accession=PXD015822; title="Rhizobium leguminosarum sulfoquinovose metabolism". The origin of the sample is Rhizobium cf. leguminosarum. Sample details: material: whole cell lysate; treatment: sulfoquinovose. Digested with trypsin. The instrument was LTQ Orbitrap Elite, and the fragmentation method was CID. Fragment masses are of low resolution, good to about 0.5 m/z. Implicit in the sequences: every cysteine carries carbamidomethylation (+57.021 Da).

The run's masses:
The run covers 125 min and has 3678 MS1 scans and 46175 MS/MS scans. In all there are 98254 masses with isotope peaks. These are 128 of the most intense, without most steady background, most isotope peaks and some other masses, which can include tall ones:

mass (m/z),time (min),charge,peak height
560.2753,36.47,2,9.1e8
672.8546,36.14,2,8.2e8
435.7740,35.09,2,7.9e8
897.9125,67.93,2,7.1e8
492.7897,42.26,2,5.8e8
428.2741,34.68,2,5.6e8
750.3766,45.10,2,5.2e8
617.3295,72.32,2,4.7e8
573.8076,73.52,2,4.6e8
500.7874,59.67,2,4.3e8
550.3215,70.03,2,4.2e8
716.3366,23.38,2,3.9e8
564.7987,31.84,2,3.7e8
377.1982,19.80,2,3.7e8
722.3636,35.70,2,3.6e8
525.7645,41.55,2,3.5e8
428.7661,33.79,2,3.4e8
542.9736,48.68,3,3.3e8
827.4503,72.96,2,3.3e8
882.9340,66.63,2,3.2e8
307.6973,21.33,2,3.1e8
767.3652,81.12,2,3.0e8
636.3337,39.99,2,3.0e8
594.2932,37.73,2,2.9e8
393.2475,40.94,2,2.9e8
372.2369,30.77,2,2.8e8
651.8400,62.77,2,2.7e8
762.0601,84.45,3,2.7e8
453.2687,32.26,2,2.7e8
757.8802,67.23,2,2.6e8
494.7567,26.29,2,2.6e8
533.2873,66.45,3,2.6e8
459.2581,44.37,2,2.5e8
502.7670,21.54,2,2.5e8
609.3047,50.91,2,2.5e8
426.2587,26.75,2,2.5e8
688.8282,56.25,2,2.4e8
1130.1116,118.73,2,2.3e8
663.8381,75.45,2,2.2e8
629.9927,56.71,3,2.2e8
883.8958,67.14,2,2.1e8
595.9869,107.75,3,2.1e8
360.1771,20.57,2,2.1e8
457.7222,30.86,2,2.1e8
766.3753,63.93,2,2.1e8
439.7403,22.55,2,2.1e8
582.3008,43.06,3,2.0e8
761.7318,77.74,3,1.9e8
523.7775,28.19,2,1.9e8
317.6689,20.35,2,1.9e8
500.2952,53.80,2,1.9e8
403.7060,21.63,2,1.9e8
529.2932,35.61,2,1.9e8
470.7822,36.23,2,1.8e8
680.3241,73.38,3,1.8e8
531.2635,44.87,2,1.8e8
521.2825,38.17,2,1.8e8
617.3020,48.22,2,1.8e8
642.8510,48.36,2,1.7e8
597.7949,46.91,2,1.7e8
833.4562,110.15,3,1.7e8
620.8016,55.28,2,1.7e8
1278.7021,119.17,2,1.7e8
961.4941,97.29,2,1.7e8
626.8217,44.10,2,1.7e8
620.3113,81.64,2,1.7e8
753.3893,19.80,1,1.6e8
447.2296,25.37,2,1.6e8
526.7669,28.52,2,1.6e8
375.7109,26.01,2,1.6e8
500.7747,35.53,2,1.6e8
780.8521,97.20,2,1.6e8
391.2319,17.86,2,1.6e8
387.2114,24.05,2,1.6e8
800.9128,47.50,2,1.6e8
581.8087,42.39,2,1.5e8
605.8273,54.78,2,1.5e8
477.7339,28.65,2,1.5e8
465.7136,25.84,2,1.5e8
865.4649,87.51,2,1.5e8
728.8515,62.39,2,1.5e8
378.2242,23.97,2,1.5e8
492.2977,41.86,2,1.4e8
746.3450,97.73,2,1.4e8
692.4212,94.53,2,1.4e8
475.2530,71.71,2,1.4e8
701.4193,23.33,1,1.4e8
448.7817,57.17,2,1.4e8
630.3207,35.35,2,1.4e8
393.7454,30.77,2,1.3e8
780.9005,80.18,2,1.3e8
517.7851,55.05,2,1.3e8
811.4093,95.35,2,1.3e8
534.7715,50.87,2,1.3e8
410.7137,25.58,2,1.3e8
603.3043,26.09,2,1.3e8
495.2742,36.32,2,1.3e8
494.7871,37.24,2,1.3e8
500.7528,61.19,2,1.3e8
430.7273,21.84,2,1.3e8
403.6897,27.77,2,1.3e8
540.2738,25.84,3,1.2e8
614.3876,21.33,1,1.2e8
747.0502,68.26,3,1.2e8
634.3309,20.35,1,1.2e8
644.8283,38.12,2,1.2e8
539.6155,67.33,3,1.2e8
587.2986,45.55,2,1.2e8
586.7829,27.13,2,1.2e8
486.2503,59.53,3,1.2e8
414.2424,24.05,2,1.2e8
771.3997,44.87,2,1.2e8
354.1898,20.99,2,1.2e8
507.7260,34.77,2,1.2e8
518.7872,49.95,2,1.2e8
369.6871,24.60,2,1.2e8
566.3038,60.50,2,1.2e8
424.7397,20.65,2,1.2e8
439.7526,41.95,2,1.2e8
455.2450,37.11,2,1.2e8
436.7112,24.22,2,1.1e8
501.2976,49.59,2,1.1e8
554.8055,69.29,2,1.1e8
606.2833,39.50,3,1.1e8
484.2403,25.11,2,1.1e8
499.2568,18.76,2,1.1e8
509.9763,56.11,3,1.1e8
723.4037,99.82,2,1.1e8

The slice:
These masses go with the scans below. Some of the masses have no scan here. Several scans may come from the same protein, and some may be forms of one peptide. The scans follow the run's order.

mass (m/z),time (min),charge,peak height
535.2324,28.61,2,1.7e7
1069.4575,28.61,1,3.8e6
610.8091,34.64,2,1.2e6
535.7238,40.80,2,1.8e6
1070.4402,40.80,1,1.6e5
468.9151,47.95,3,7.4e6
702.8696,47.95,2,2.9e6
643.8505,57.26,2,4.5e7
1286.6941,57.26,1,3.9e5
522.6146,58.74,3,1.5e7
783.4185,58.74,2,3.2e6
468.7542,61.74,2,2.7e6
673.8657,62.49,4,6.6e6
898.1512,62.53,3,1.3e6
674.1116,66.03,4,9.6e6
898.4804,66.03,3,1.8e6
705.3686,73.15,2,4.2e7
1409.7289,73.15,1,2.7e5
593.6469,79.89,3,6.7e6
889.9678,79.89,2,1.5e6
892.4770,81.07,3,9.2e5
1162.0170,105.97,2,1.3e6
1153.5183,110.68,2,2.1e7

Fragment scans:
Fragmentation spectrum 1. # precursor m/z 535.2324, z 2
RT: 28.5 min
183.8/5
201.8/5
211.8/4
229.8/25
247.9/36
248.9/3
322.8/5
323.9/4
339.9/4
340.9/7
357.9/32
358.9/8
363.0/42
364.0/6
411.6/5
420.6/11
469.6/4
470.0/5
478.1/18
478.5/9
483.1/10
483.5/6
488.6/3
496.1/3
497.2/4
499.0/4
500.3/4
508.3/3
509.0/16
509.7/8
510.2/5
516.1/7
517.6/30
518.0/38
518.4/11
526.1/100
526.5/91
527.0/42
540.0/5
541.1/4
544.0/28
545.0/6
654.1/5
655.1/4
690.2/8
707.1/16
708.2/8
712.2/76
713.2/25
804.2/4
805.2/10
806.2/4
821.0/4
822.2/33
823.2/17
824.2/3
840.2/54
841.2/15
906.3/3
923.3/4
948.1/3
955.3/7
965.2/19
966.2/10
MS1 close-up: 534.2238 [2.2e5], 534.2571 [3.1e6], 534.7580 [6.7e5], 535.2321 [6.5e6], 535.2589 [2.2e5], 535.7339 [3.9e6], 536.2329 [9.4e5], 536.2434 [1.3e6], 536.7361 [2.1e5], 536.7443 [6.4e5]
Fragment ions:
y2 +TK 247.9
y3 +D 363.0
y5 +WY 712.2
y6 +Q 840.2
y6^2 420.6
y7 +D 955.3
y7^2 478.1
b2 +ND 229.8
b3 +Q 357.9
b4 +W 544.0
b5 +Y 707.1
b6 +D 822.2
b7 +T 923.3
y4-NH3 509.0
b2-H2O 211.8
b3-H2O 339.9
b3-NH3 340.9
b5-NH3 690.2
b6-H2O 804.2
b6-NH3 805.2
a2 201.8
a4 516.1
b3 isotope 358.9
y3 isotope 364.0
b4 isotope 545.0
b5 isotope 708.2
y5 isotope 713.2
b6-NH3 isotope 806.2
y6 isotope 841.2
Ranking: {"NDQWYDTK": 0.99}
Protein: Peptide ABC transporter substrate-binding protein (GR204_08155, A0A6P0B459, Rhizobium leguminosarum)

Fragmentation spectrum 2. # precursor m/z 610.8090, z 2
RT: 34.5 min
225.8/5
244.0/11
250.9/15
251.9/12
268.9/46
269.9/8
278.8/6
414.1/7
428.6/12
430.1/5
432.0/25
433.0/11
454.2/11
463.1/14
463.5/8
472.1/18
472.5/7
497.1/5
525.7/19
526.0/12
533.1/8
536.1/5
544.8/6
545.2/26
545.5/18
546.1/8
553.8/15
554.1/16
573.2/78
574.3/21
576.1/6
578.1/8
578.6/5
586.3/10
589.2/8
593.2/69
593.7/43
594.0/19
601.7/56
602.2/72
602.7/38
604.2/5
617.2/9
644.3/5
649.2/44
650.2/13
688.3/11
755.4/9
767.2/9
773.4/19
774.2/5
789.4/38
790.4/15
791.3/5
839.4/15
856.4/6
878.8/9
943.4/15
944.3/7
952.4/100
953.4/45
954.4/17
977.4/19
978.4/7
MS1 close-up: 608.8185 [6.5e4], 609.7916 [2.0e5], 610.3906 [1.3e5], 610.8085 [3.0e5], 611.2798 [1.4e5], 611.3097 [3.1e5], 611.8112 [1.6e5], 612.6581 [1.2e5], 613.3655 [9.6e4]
Fragment ions:
y2 +PK 244.0
y4 +PL 454.2
y5 +Y 617.2
y6 +A 688.3
y7 +T 789.4
y8 +Y 952.4
y9^2 +H 545.2
b2 +MH 268.9
b3 +Y 432.0
b4 +T 533.1
b5 +A 604.2
b6 +Y 767.2
b8 +PL 977.4
b2-H2O 250.9
b3-H2O 414.1
a5 576.1
precursor-H2O^2 601.7
y7 isotope 790.4
y8 isotope 953.4
b8 isotope 978.4
Ranking: {"MHYTAYPLPK": 0.99}
Protein: Peptide ABC transporter substrate-binding protein (GR204_08155, A0A6P0B459, Rhizobium leguminosarum)

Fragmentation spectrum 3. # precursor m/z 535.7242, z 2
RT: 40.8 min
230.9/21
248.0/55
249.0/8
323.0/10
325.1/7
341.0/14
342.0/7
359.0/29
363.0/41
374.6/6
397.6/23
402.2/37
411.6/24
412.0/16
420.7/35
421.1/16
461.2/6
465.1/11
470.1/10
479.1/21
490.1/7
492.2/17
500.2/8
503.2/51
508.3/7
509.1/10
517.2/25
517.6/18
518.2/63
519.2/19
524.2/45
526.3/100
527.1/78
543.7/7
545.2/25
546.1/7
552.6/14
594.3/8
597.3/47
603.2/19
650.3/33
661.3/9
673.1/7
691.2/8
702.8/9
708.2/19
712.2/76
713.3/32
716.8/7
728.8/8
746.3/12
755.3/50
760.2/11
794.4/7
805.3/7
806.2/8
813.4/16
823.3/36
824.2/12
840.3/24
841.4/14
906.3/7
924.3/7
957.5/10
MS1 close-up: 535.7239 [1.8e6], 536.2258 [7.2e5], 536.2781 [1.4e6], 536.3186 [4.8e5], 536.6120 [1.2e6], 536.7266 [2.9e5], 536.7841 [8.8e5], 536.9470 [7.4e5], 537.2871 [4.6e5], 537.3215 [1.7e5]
Against scan 1, the neutral mass is about 0.98 Da heavier. Shared peaks include that scan's y2, y3, y5, y6 and y6^2.
Fragment ions:
y2 +TK 248.0
y3 +D 363.0
y4 +Y 526.3
y5 +W 712.2
y6 +Q 840.3
y6^2 420.7
b2 +N(deam)D 230.9
b3 +Q 359.0
b4 +W 545.2
b5 +Y 708.2
b6 +D 823.3
b7 +T 924.3
y4-H2O 508.3
y4-NH3 509.1
b3-H2O 341.0
b5-NH3 691.2
b6-H2O 805.3
b6-NH3 806.2
b7-H2O 906.3
b4 isotope 546.1
y5 isotope 713.3
b6 isotope 824.2
y6 isotope 841.4
Ranking: {"N(deam)DQWYDTK": 0.90}
Protein: Peptide ABC transporter substrate-binding protein (GR204_08155, A0A6P0B459, Rhizobium leguminosarum)

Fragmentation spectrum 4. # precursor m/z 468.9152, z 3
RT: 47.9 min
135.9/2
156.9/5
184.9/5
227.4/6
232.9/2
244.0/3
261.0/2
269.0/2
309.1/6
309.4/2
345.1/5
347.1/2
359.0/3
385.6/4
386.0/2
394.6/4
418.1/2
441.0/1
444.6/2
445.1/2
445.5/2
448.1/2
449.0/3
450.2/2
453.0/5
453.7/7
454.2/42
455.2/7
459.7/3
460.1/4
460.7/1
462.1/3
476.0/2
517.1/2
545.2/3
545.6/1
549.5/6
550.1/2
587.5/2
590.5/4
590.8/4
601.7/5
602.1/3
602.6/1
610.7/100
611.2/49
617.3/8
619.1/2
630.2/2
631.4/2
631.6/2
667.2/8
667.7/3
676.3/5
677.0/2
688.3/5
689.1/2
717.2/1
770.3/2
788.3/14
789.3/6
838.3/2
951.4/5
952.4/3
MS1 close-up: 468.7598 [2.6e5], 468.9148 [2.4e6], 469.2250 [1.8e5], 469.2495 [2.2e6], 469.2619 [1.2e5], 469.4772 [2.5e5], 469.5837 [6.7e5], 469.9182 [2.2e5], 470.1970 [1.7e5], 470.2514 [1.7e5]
Compared with scan 2, the neutral mass is about 184.12 Da heavier. The peaks in common include scan 2's y2, y4, y5, y6 and y9^2. Shifted by that mass: that scan's b2 to 453.0 (b4 here), b5 to 788.3 (b7 here), b6 to 951.4 (b8 here).
Fragment ions:
y2 +PK 244.0
y4 +PL 454.2
y5 +Y 617.3
y6 +A 688.3
y9^2 +HYT 545.2
y10^2 +M 610.7
y11^2 +L 667.2
b2 +AL 184.9
b4 +MH 453.0
b7 +YTA 788.3
b7^2 394.6
b8 +Y 951.4
a2 156.9
immonium Y 135.9
y4 isotope 455.2
y6 isotope 689.1
Ranking: {"ALMHYTAYPLPK": 0.99}
Protein: Peptide ABC transporter substrate-binding protein (GR204_08155, A0A6P0B459, Rhizobium leguminosarum)

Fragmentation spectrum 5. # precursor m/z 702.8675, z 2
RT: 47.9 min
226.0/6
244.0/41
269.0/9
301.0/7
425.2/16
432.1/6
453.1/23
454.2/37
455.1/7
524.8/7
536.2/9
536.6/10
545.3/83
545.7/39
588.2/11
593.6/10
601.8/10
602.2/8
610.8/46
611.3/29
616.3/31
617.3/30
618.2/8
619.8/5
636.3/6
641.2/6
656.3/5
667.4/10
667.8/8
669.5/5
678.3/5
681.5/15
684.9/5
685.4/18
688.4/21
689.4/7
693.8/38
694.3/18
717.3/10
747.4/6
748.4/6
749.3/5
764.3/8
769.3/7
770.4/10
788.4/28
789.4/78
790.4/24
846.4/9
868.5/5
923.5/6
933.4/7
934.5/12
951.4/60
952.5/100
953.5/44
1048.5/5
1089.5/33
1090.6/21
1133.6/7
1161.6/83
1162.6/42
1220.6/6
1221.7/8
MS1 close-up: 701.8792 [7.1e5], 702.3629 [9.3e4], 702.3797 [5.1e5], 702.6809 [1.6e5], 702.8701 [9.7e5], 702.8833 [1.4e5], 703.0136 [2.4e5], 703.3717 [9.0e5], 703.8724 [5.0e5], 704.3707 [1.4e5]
Same neutral mass as scan 4, at another charge and at about the same time. The peaks in common include that scan's b7, b8, y2, y4, y6, y9^2, y10^2 and y11^2.
Fragment ions:
y2 +PK 244.0
y4 +PL 454.2
y6 +AY 688.4
y7 +T 789.4
y8 +Y 952.5
y9 +H 1089.5
y9^2 545.3
y10 +M 1220.6
y10^2 610.8
y11^2 +L 667.4
b4 453.1
b5 +Y 616.3
b6 +T 717.3
b7 +A 788.4
b8 +Y 951.4
b9 +P 1048.5
b10 +L 1161.6
y8-H2O 934.5
y9-H2O^2 536.2
y10-H2O^2 601.8
b7-H2O 770.4
b8-H2O 933.4
a4 425.2
a5 588.2
precursor-H2O^2 693.8
y4 isotope 455.1
y7 isotope 790.4
y8 isotope 953.5
y9 isotope 1090.6
b10 isotope 1162.6
Ranking: {"ALMHYTAYPLPK": 0.99}
Protein: Peptide ABC transporter substrate-binding protein (GR204_08155, A0A6P0B459, Rhizobium leguminosarum)

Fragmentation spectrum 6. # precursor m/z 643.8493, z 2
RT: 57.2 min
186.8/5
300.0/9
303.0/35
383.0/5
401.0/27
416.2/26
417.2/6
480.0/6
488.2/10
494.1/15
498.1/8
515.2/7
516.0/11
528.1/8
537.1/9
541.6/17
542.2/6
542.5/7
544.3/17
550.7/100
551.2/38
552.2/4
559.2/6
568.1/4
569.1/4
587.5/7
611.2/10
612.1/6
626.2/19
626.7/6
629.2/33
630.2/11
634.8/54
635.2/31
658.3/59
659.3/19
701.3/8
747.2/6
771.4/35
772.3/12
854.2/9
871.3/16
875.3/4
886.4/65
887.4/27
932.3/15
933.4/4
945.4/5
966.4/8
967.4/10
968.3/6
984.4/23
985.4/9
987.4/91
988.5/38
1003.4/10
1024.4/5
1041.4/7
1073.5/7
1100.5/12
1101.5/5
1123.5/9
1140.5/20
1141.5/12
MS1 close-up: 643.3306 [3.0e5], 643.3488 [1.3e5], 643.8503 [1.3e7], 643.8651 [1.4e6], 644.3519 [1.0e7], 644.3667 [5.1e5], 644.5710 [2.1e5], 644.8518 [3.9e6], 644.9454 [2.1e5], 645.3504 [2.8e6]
Fragment ions:
y3 +GVK 303.0
y4 +L 416.2
y5 +Q 544.3
y6 +N 658.3
y7 +L 771.4
y8 +D 886.4
y9 +T 987.4
y9^2 494.1
y10 +I 1100.5
y10^2 550.7
b2 +GE 186.8
b3 +I 300.0
b4 +T 401.0
b5 +D 516.0
b6 +L 629.2
b8 +NQ 871.3
b9 +L 984.4
b10 +G 1041.4
b11 +V 1140.5
b4-H2O 383.0
b5-H2O 498.1
b6-H2O 611.2
b8-NH3 854.2
b9-H2O 966.4
b9-NH3 967.4
b10-NH3 1024.4
b11-NH3 1123.5
a5 488.2
precursor-H2O^2 634.8
y4 isotope 417.2
b6 isotope 630.2
y6 isotope 659.3
y7 isotope 772.3
y8 isotope 887.4
b9-NH3 isotope 968.3
b9 isotope 985.4
y9 isotope 988.5
y10 isotope 1101.5
b11 isotope 1141.5
Ranking: {"GEITDLNQLGVK": 0.99}
Protein: Peptide ABC transporter substrate-binding protein (GR204_08155, A0A6P0B459, Rhizobium leguminosarum)

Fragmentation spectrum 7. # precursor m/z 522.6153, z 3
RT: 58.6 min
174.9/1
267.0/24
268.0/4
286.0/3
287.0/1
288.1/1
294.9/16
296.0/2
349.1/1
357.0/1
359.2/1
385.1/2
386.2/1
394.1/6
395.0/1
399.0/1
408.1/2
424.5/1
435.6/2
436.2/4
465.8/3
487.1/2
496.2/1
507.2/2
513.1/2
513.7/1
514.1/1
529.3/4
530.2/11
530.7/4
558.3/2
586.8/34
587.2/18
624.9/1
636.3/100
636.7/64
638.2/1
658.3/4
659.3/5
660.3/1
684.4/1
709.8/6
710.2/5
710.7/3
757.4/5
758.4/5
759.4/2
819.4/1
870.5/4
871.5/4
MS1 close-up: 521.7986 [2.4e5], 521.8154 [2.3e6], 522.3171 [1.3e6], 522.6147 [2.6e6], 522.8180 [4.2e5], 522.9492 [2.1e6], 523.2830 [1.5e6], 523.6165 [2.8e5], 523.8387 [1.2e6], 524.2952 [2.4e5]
Fragment ions:
y8^2 465.8
y9^2 +E 530.2
y10^2 +L 586.8
y11^2 +V 636.7
y12^2 +F 709.8
b2 +FF 294.9
b3 +V 394.1
a2 or y7-NH3^3 267.0
b3 isotope 395.0
Ranking: {"FFVLEDQEAALKR": 0.99}
Protein: Peptide ABC transporter substrate-binding protein (GR204_08155, A0A6P0B459, Rhizobium leguminosarum)

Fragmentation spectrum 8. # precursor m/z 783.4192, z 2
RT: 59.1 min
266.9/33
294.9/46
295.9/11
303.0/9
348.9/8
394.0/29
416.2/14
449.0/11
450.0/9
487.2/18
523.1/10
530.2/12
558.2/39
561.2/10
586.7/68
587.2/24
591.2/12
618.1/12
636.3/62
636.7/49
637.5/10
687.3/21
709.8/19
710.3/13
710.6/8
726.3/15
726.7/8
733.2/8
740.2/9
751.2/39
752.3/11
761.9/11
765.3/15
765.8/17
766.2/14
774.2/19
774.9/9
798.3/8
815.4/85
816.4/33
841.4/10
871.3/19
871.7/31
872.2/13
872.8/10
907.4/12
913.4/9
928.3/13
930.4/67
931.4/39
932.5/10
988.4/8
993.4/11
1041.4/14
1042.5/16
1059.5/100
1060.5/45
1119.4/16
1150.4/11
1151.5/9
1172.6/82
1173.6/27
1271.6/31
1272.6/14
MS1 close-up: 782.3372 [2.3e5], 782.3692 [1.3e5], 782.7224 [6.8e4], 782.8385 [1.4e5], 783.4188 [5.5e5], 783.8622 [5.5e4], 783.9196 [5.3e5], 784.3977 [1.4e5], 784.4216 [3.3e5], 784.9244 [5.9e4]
Same neutral mass as scan 7, in a different charge state. Shared peaks include scan 7's b3, y9^2, y10^2, y11^2 and y12^2.
Fragment ions:
y3 +LKR 416.2
y4 +A 487.2
y5 +A 558.2
y6 +E 687.3
y7 +Q 815.4
y8 +D 930.4
y9 +E 1059.5
y9^2 530.2
y10 +L 1172.6
y10^2 586.7
y11 +V 1271.6
y11^2 636.7
y12^2 +F 709.8
b3 +FFV 394.0
b5 +LE 636.3
b6 +D 751.2
b10 1150.4
y7-NH3 798.3
y8-NH3 913.4
y9-NH3 1042.5
b6-H2O 733.2
b6 isotope 752.3
y7 isotope 816.4
y8 isotope 931.4
y9 isotope 1060.5
b10 isotope 1151.5
y10 isotope 1173.6
y11 isotope 1272.6
Ranking: {"FFVLEDQEAALKR": 0.99}
Protein: Peptide ABC transporter substrate-binding protein (GR204_08155, A0A6P0B459, Rhizobium leguminosarum)

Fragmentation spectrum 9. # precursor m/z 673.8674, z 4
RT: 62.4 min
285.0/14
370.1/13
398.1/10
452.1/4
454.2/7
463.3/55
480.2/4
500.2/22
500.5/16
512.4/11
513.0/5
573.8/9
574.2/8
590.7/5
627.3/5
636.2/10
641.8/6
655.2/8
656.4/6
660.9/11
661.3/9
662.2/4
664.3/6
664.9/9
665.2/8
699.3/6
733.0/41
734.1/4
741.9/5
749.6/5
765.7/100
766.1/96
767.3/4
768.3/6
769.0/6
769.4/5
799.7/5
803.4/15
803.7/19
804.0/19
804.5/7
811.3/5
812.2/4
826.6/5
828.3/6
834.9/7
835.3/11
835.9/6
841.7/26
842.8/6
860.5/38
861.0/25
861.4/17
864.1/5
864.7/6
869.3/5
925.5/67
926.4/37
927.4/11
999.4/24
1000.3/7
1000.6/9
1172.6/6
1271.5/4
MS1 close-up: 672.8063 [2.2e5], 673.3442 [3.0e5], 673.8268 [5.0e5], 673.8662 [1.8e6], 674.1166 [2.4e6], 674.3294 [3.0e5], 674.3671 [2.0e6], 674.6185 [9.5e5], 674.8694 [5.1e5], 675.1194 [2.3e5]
Fragment ions:
y8 828.3
y9 +P 925.5
y9^2 463.3
y14^2 768.3
y21^3 765.7
y22^3 +I 803.7
y23^3 +N 841.7
y24^3 +G 860.5
b3 +IGN 285.0
b4 +I 398.1
b14^2 741.9
b15^2 +W 834.9
y8-NH3 811.3
a4 370.1
y18^3 or y12-H2O^2 661.3
y20^3 or b14-H2O^2 733.0
y9 isotope 926.4
Ranking: {"IGNIVTNGPYKPVEWVPGSHVTTVK": 0.99}
Protein: Peptide ABC transporter substrate-binding protein (GR204_08155, A0A6P0B459, Rhizobium leguminosarum)

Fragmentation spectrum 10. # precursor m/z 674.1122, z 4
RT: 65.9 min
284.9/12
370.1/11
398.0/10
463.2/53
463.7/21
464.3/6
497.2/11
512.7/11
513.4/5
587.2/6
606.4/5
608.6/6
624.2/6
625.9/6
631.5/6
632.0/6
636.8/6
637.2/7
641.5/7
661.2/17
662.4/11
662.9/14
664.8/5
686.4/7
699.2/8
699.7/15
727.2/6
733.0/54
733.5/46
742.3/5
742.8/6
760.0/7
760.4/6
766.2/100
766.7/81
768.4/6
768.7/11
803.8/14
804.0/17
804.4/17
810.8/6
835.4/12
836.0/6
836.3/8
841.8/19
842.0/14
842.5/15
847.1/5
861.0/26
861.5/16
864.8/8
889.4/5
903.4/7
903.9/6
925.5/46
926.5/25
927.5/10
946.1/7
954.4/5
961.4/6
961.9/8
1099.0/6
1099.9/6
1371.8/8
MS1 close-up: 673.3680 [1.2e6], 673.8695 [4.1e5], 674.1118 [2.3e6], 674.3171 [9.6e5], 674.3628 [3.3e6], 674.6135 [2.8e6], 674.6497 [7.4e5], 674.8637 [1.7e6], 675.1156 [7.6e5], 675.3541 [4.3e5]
Compared with scan 9, the neutral mass is about 0.98 Da heavier. Shared peaks include scan 9's b3, b4, b15^2, y9, y9^2, y14^2, y22^3 and y23^3.
Fragment ions:
y9 925.5
y9^2 463.2
y14^2 768.7
y19^3 699.7
y20^2 +T 1099.0
y20^3 733.0
y21^3 +V 766.2
y22^3 +I 804.0
y23^3 +N 841.8
y24^3 +G 861.0
b3 +IGN 284.9
b4 +I 398.0
b5 +V 497.2
b15^2 835.4
b18^2 +VPG 961.9
a4 370.1
y14^3 or y10^2 512.7
y18^3 or y12-H2O^2 661.2
y9 isotope 926.5
Ranking: {"IGNIVTN(deam)GPYKPVEWVPGSHVTTVK": 0.85}
Protein: Peptide ABC transporter substrate-binding protein (GR204_08155, A0A6P0B459, Rhizobium leguminosarum)

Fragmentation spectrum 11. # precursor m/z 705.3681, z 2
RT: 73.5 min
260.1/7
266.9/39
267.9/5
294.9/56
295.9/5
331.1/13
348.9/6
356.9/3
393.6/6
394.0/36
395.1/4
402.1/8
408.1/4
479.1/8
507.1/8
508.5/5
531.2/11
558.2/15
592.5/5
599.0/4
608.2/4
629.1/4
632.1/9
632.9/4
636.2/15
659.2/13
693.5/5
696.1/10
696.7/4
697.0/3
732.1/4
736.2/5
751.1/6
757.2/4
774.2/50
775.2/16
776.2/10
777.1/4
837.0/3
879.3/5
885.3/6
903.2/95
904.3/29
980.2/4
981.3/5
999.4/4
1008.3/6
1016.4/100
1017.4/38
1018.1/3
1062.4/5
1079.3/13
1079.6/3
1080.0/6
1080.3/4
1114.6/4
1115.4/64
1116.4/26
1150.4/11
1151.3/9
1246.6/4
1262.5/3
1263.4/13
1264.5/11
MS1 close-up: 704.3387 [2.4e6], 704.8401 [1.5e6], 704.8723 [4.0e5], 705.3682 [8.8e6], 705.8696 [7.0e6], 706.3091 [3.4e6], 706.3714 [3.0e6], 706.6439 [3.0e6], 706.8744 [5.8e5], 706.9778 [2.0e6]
Relative to scan 8, the neutral mass is about 156.10 Da lighter. Recurring here: that scan's b3, b5, b6 and b10. Moved by the same mass: scan 8's y3 to 260.1 (y2 here), y4 to 331.1 (y3 here), y5 to 402.1 (y4 here), y6 to 531.2 (y5 here), y7 to 659.2 (y6 here).
Fragment ions:
y2 +LK 260.1
y3 +A 331.1
y4 +A 402.1
y5 +E 531.2
y6 +Q 659.2
y7 +D 774.2
y8 +E 903.2
y9 +L 1016.4
y10 +V 1115.4
y10^2 558.2
y11 +F 1262.5
y11^2 632.1
b2 +FF 294.9
b3 +V 394.0
b4 +L 507.1
b5 +E 636.2
b6 +D 751.1
b7 +Q 879.3
b8 +E 1008.3
b9 +A 1079.3
b10 +A 1150.4
b11 +L 1263.4
y7-NH3 757.2
y8-H2O 885.3
y9-NH3 999.4
b9-NH3 1062.4
b11-NH3 1246.6
a2 266.9
a4 479.1
a5 608.2
precursor-H2O^2 696.1
b3 isotope 395.1
y7 isotope 775.2
y8 isotope 904.3
y9 isotope 1017.4
y10 isotope 1116.4
b10 isotope 1151.3
b11 isotope 1264.5
Ranking: {"FFVLEDQEAALK": 0.99}
Protein: Peptide ABC transporter substrate-binding protein (GR204_08155, A0A6P0B459, Rhizobium leguminosarum)

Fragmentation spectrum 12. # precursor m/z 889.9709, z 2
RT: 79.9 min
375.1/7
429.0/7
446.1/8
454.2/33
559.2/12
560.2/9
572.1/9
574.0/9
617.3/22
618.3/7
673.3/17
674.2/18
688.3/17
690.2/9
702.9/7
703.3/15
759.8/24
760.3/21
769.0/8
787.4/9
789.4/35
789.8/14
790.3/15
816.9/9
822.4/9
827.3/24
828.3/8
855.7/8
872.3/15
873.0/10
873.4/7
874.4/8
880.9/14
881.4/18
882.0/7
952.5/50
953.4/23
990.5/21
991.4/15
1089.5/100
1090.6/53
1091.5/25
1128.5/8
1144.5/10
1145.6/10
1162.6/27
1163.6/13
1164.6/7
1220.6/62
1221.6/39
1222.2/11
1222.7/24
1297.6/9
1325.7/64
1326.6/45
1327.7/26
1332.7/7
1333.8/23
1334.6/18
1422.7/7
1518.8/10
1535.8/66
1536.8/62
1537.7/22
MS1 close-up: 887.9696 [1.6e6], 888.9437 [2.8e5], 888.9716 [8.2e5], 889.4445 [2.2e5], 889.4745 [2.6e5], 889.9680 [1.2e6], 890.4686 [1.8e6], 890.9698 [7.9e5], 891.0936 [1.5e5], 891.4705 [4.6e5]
Fragment ions:
y4 454.2
y5 +Y 617.3
y6 +A 688.3
y7 +T 789.4
y8 +Y 952.5
y9 +H 1089.5
y10 +M 1220.6
y11 +L 1333.8
y13 +NA 1518.8
b3 +FLN 375.1
b4 +A 446.1
b5 +L 559.2
b6 +M 690.2
b7 +H 827.3
b8 +Y 990.5
b9 +T 1091.5
b10 +A 1162.6
b11 +Y 1325.7
b12 +P 1422.7
b13 +L 1535.8
b6-NH3 673.3
b10-H2O 1144.5
b10-NH3 1145.6
a11 1297.6
b14^2 or y14^2 816.9
precursor-H2O^2 880.9
y5 isotope 618.3
b7 isotope 828.3
y8 isotope 953.4
b8 isotope 991.4
y9 isotope 1090.6
b10 isotope 1163.6
y10 isotope 1221.6
b11 isotope 1326.6
y11 isotope 1334.6
b13 isotope 1536.8
Ranking: {"FLNALMHYTAYPLPK": 0.50, "FINALMHYTAYPLPK": 0.50}
The I/L forms fit the peaks equally well.
Protein: Peptide ABC transporter substrate-binding protein (GR204_08155, A0A6P0B459, Rhizobium leguminosarum)

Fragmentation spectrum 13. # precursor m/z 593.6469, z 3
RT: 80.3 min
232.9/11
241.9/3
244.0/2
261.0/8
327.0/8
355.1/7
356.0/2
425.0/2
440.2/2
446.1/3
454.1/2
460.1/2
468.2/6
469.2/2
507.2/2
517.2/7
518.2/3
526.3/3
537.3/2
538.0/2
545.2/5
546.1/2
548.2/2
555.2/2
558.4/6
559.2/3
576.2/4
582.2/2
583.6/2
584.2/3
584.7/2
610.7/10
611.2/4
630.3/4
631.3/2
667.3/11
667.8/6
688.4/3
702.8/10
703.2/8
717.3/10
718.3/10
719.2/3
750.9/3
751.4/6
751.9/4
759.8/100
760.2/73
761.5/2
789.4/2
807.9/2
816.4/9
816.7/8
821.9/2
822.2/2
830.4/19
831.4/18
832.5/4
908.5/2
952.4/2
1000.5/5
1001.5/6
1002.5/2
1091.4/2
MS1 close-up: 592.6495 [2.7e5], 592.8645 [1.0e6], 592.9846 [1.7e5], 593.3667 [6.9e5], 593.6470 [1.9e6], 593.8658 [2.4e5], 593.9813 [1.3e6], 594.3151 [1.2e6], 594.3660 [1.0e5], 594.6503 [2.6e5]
Fragment ions:
y6 688.4
y7 +T 789.4
y8 +Y 952.4
y10^2 +MH 610.7
y11^2 +L 667.3
y13^2 +NA 759.8
y14^2 +L 816.4
y12^2 or b12-H2O^2 702.8
Ranking: {"FLNALMHYTAYPLPK": 0.50, "FINALMHYTAYPLPK": 0.50}
The I/L forms fit the peaks equally well.
Protein: Peptide ABC transporter substrate-binding protein (GR204_08155, A0A6P0B459, Rhizobium leguminosarum)

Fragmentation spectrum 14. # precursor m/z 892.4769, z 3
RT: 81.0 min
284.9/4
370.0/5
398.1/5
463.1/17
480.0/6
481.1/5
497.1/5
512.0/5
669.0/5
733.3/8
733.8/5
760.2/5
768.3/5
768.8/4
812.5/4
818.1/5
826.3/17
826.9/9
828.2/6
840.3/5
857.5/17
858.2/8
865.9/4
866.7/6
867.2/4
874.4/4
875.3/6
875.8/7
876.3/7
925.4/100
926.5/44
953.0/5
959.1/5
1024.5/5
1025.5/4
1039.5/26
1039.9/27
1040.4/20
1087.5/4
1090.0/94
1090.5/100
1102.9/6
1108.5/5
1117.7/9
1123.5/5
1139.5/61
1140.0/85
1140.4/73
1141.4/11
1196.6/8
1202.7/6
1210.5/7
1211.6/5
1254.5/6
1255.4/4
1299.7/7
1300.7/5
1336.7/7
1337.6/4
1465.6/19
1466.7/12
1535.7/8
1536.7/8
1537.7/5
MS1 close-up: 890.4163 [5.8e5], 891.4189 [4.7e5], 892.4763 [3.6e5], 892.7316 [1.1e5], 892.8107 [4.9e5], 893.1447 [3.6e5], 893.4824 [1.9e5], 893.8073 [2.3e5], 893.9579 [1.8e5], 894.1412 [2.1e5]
Fragment ions:
y8 828.2
y9 +P 925.4
y9^2 463.1
y10 +V 1024.5
y11 +W 1210.5
y14 +PVE 1535.7
y14^2 768.3
y19^2 1039.9
y20^2 +T 1090.5
y21^2 +V 1140.0
b3 +IGN 284.9
b4 +I 398.1
b5 +V 497.1
b11 1140.4
b13 +PV 1336.7
b14 +E 1465.6
b14^2 733.3
b15^2 +W 826.3
b16^2 +V 875.8
b18^2 +PG 953.0
b11-NH3 1123.5
y9 isotope 926.5
y10 isotope 1025.5
b11 isotope 1141.4
y11 isotope 1211.6
b13 isotope 1337.6
b14 isotope 1466.7
y14 isotope 1536.7
Ranking: {"IGNIVTN(-nh3)GPYKPVEWVPGSHVTTVK": 0.35}
Protein: Peptide ABC transporter substrate-binding protein (GR204_08155, A0A6P0B459, Rhizobium leguminosarum), if the peptide is right

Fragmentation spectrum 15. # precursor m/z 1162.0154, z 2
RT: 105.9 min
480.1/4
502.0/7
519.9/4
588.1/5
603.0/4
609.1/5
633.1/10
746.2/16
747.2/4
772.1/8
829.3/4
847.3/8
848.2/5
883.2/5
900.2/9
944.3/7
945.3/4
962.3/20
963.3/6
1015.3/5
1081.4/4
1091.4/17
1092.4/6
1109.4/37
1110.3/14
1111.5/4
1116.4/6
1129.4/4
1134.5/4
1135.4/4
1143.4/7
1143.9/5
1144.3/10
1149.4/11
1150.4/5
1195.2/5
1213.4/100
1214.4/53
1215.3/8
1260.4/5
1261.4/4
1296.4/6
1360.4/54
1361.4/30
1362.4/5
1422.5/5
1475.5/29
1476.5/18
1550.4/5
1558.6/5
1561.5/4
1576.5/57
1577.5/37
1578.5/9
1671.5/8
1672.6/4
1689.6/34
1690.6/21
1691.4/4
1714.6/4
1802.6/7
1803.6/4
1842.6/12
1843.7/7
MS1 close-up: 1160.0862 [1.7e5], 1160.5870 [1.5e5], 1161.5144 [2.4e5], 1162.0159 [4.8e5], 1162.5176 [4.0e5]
Fragment ions:
y3 +WM(ox)K 480.1
y4 +E 609.1
y5 +Y 772.1
y6 +Q 900.2
y7 +D 1015.3
y8 +T 1116.4
y9 +P 1213.4
y10 +F 1360.4
y11 +D 1475.5
y12 +T 1576.5
y13 +L 1689.6
y14 +I 1802.6
b5 519.9
b6 +I 633.1
b7 +L 746.2
b8 +T 847.3
b9 +D 962.3
b10 +F 1109.4
b13 +PTD 1422.5
b14 +Q 1550.4
b16 +YE 1842.6
y6-NH3 883.2
y12-H2O 1558.6
y13-H2O 1671.5
b5-H2O 502.0
b8-H2O 829.3
b9-H2O 944.3
b10-H2O 1091.4
a10 1081.4
b7 isotope 747.2
b8 isotope 848.2
b9 isotope 963.3
b10 isotope 1110.3
y9 isotope 1214.4
y10 isotope 1361.4
y11 isotope 1476.5
y12 isotope 1577.5
y13 isotope 1690.6
y14 isotope 1803.6
b16 isotope 1843.7
Ranking: {"AGEFDILTDFPTDQYEWM(ox)K selected as M+1": 0.98}
Protein: Peptide ABC transporter substrate-binding protein (GR204_08155, A0A6P0B459, Rhizobium leguminosarum)

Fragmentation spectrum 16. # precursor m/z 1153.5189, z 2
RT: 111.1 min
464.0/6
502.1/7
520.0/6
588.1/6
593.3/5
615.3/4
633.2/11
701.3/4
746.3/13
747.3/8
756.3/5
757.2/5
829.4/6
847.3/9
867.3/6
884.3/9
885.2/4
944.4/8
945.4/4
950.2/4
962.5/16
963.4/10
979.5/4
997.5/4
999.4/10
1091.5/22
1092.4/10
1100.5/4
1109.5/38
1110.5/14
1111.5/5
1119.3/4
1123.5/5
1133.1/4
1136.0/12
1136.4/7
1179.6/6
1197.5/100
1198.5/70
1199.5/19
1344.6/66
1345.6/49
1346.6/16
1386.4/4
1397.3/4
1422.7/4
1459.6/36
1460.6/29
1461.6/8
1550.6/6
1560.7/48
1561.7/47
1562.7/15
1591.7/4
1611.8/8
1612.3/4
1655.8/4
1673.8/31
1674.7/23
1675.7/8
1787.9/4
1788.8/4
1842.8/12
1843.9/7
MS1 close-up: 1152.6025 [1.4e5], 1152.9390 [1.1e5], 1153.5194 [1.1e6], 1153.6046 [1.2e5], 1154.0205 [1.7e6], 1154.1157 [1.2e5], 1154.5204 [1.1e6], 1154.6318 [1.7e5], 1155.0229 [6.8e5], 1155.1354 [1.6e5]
Fragment ions:
y4 593.3
y5 +Y 756.3
y6 +Q 884.3
y7 +D 999.4
y8 +T 1100.5
y9 +P 1197.5
y10 +F 1344.6
y11 +D 1459.6
y12 +T 1560.7
y13 +L 1673.8
b6 633.2
b7 +L 746.3
b8 +T 847.3
b9 +D 962.5
b10 +F 1109.5
b13 +PTD 1422.7
b14 +Q 1550.6
b16 +YE 1842.8
y6-NH3 867.3
y9-H2O 1179.6
y13-H2O 1655.8
b5-H2O 502.1
b6-H2O 615.3
b8-H2O 829.4
b9-H2O 944.4
b10-H2O 1091.5
y6 isotope 885.2
b9 isotope 963.4
b10-H2O isotope 1092.4
b10 isotope 1110.5
y9 isotope 1198.5
y10 isotope 1345.6
y11 isotope 1460.6
y12 isotope 1561.7
y13 isotope 1674.7
b16 isotope 1843.9
Ranking: {"AGEFDILTDFPTDQYEWMK": 0.99}
Protein: Peptide ABC transporter substrate-binding protein (GR204_08155, A0A6P0B459, Rhizobium leguminosarum)

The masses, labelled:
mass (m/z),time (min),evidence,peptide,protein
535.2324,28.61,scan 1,NDQWYDTK,Peptide ABC transporter substrate-binding protein (A0A6P0B459)
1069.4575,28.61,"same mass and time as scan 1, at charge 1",NDQWYDTK,Peptide ABC transporter substrate-binding protein (A0A6P0B459)
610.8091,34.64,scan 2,MHYTAYPLPK,Peptide ABC transporter substrate-binding protein (A0A6P0B459)
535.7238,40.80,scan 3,N(deam)DQWYDTK,Peptide ABC transporter substrate-binding protein (A0A6P0B459)
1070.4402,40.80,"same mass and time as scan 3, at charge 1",N(deam)DQWYDTK,Peptide ABC transporter substrate-binding protein (A0A6P0B459)
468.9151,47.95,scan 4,ALMHYTAYPLPK,Peptide ABC transporter substrate-binding protein (A0A6P0B459)
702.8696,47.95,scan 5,ALMHYTAYPLPK,Peptide ABC transporter substrate-binding protein (A0A6P0B459)
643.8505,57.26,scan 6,GEITDLNQLGVK,Peptide ABC transporter substrate-binding protein (A0A6P0B459)
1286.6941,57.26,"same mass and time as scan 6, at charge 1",GEITDLNQLGVK,Peptide ABC transporter substrate-binding protein (A0A6P0B459)
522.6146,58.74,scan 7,FFVLEDQEAALKR,Peptide ABC transporter substrate-binding protein (A0A6P0B459)
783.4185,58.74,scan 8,FFVLEDQEAALKR,Peptide ABC transporter substrate-binding protein (A0A6P0B459)
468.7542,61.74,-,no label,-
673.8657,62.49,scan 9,IGNIVTNGPYKPVEWVPGSHVTTVK,Peptide ABC transporter substrate-binding protein (A0A6P0B459)
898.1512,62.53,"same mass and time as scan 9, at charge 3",IGNIVTNGPYKPVEWVPGSHVTTVK,Peptide ABC transporter substrate-binding protein (A0A6P0B459)
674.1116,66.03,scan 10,IGNIVTN(deam)GPYKPVEWVPGSHVTTVK,Peptide ABC transporter substrate-binding protein (A0A6P0B459)
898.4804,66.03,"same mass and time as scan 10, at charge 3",IGNIVTN(deam)GPYKPVEWVPGSHVTTVK,Peptide ABC transporter substrate-binding protein (A0A6P0B459)
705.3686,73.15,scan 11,FFVLEDQEAALK,Peptide ABC transporter substrate-binding protein (A0A6P0B459)
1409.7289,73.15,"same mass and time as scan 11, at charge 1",FFVLEDQEAALK,Peptide ABC transporter substrate-binding protein (A0A6P0B459)
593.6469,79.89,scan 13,FLNALMHYTAYPLPK (I or L uncertain),Peptide ABC transporter substrate-binding protein (A0A6P0B459)
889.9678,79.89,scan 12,FLNALMHYTAYPLPK (I or L uncertain),Peptide ABC transporter substrate-binding protein (A0A6P0B459)
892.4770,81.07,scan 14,IGNIVTN(-nh3)GPYKPVEWVPGSHVTTVK (only a guess),"Peptide ABC transporter substrate-binding protein (A0A6P0B459), if the peptide is right"
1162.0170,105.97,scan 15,AGEFDILTDFPTDQYEWM(ox)K selected as M+1,Peptide ABC transporter substrate-binding protein (A0A6P0B459)
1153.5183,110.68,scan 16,AGEFDILTDFPTDQYEWMK,Peptide ABC transporter substrate-binding protein (A0A6P0B459)

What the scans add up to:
- Scans 1, 2, 3, 4, 5, 6, 7, 8, 9, 10, 11, 12, 13, 15 and 16: 9 peptides of Peptide ABC transporter substrate-binding protein (GR204_08155, A0A6P0B459, Rhizobium leguminosarum). These scans cover residues 138-149, 167-181, 194-226, 235-247 and 250-268 of its 526 residues. Scan 14 may belong here too.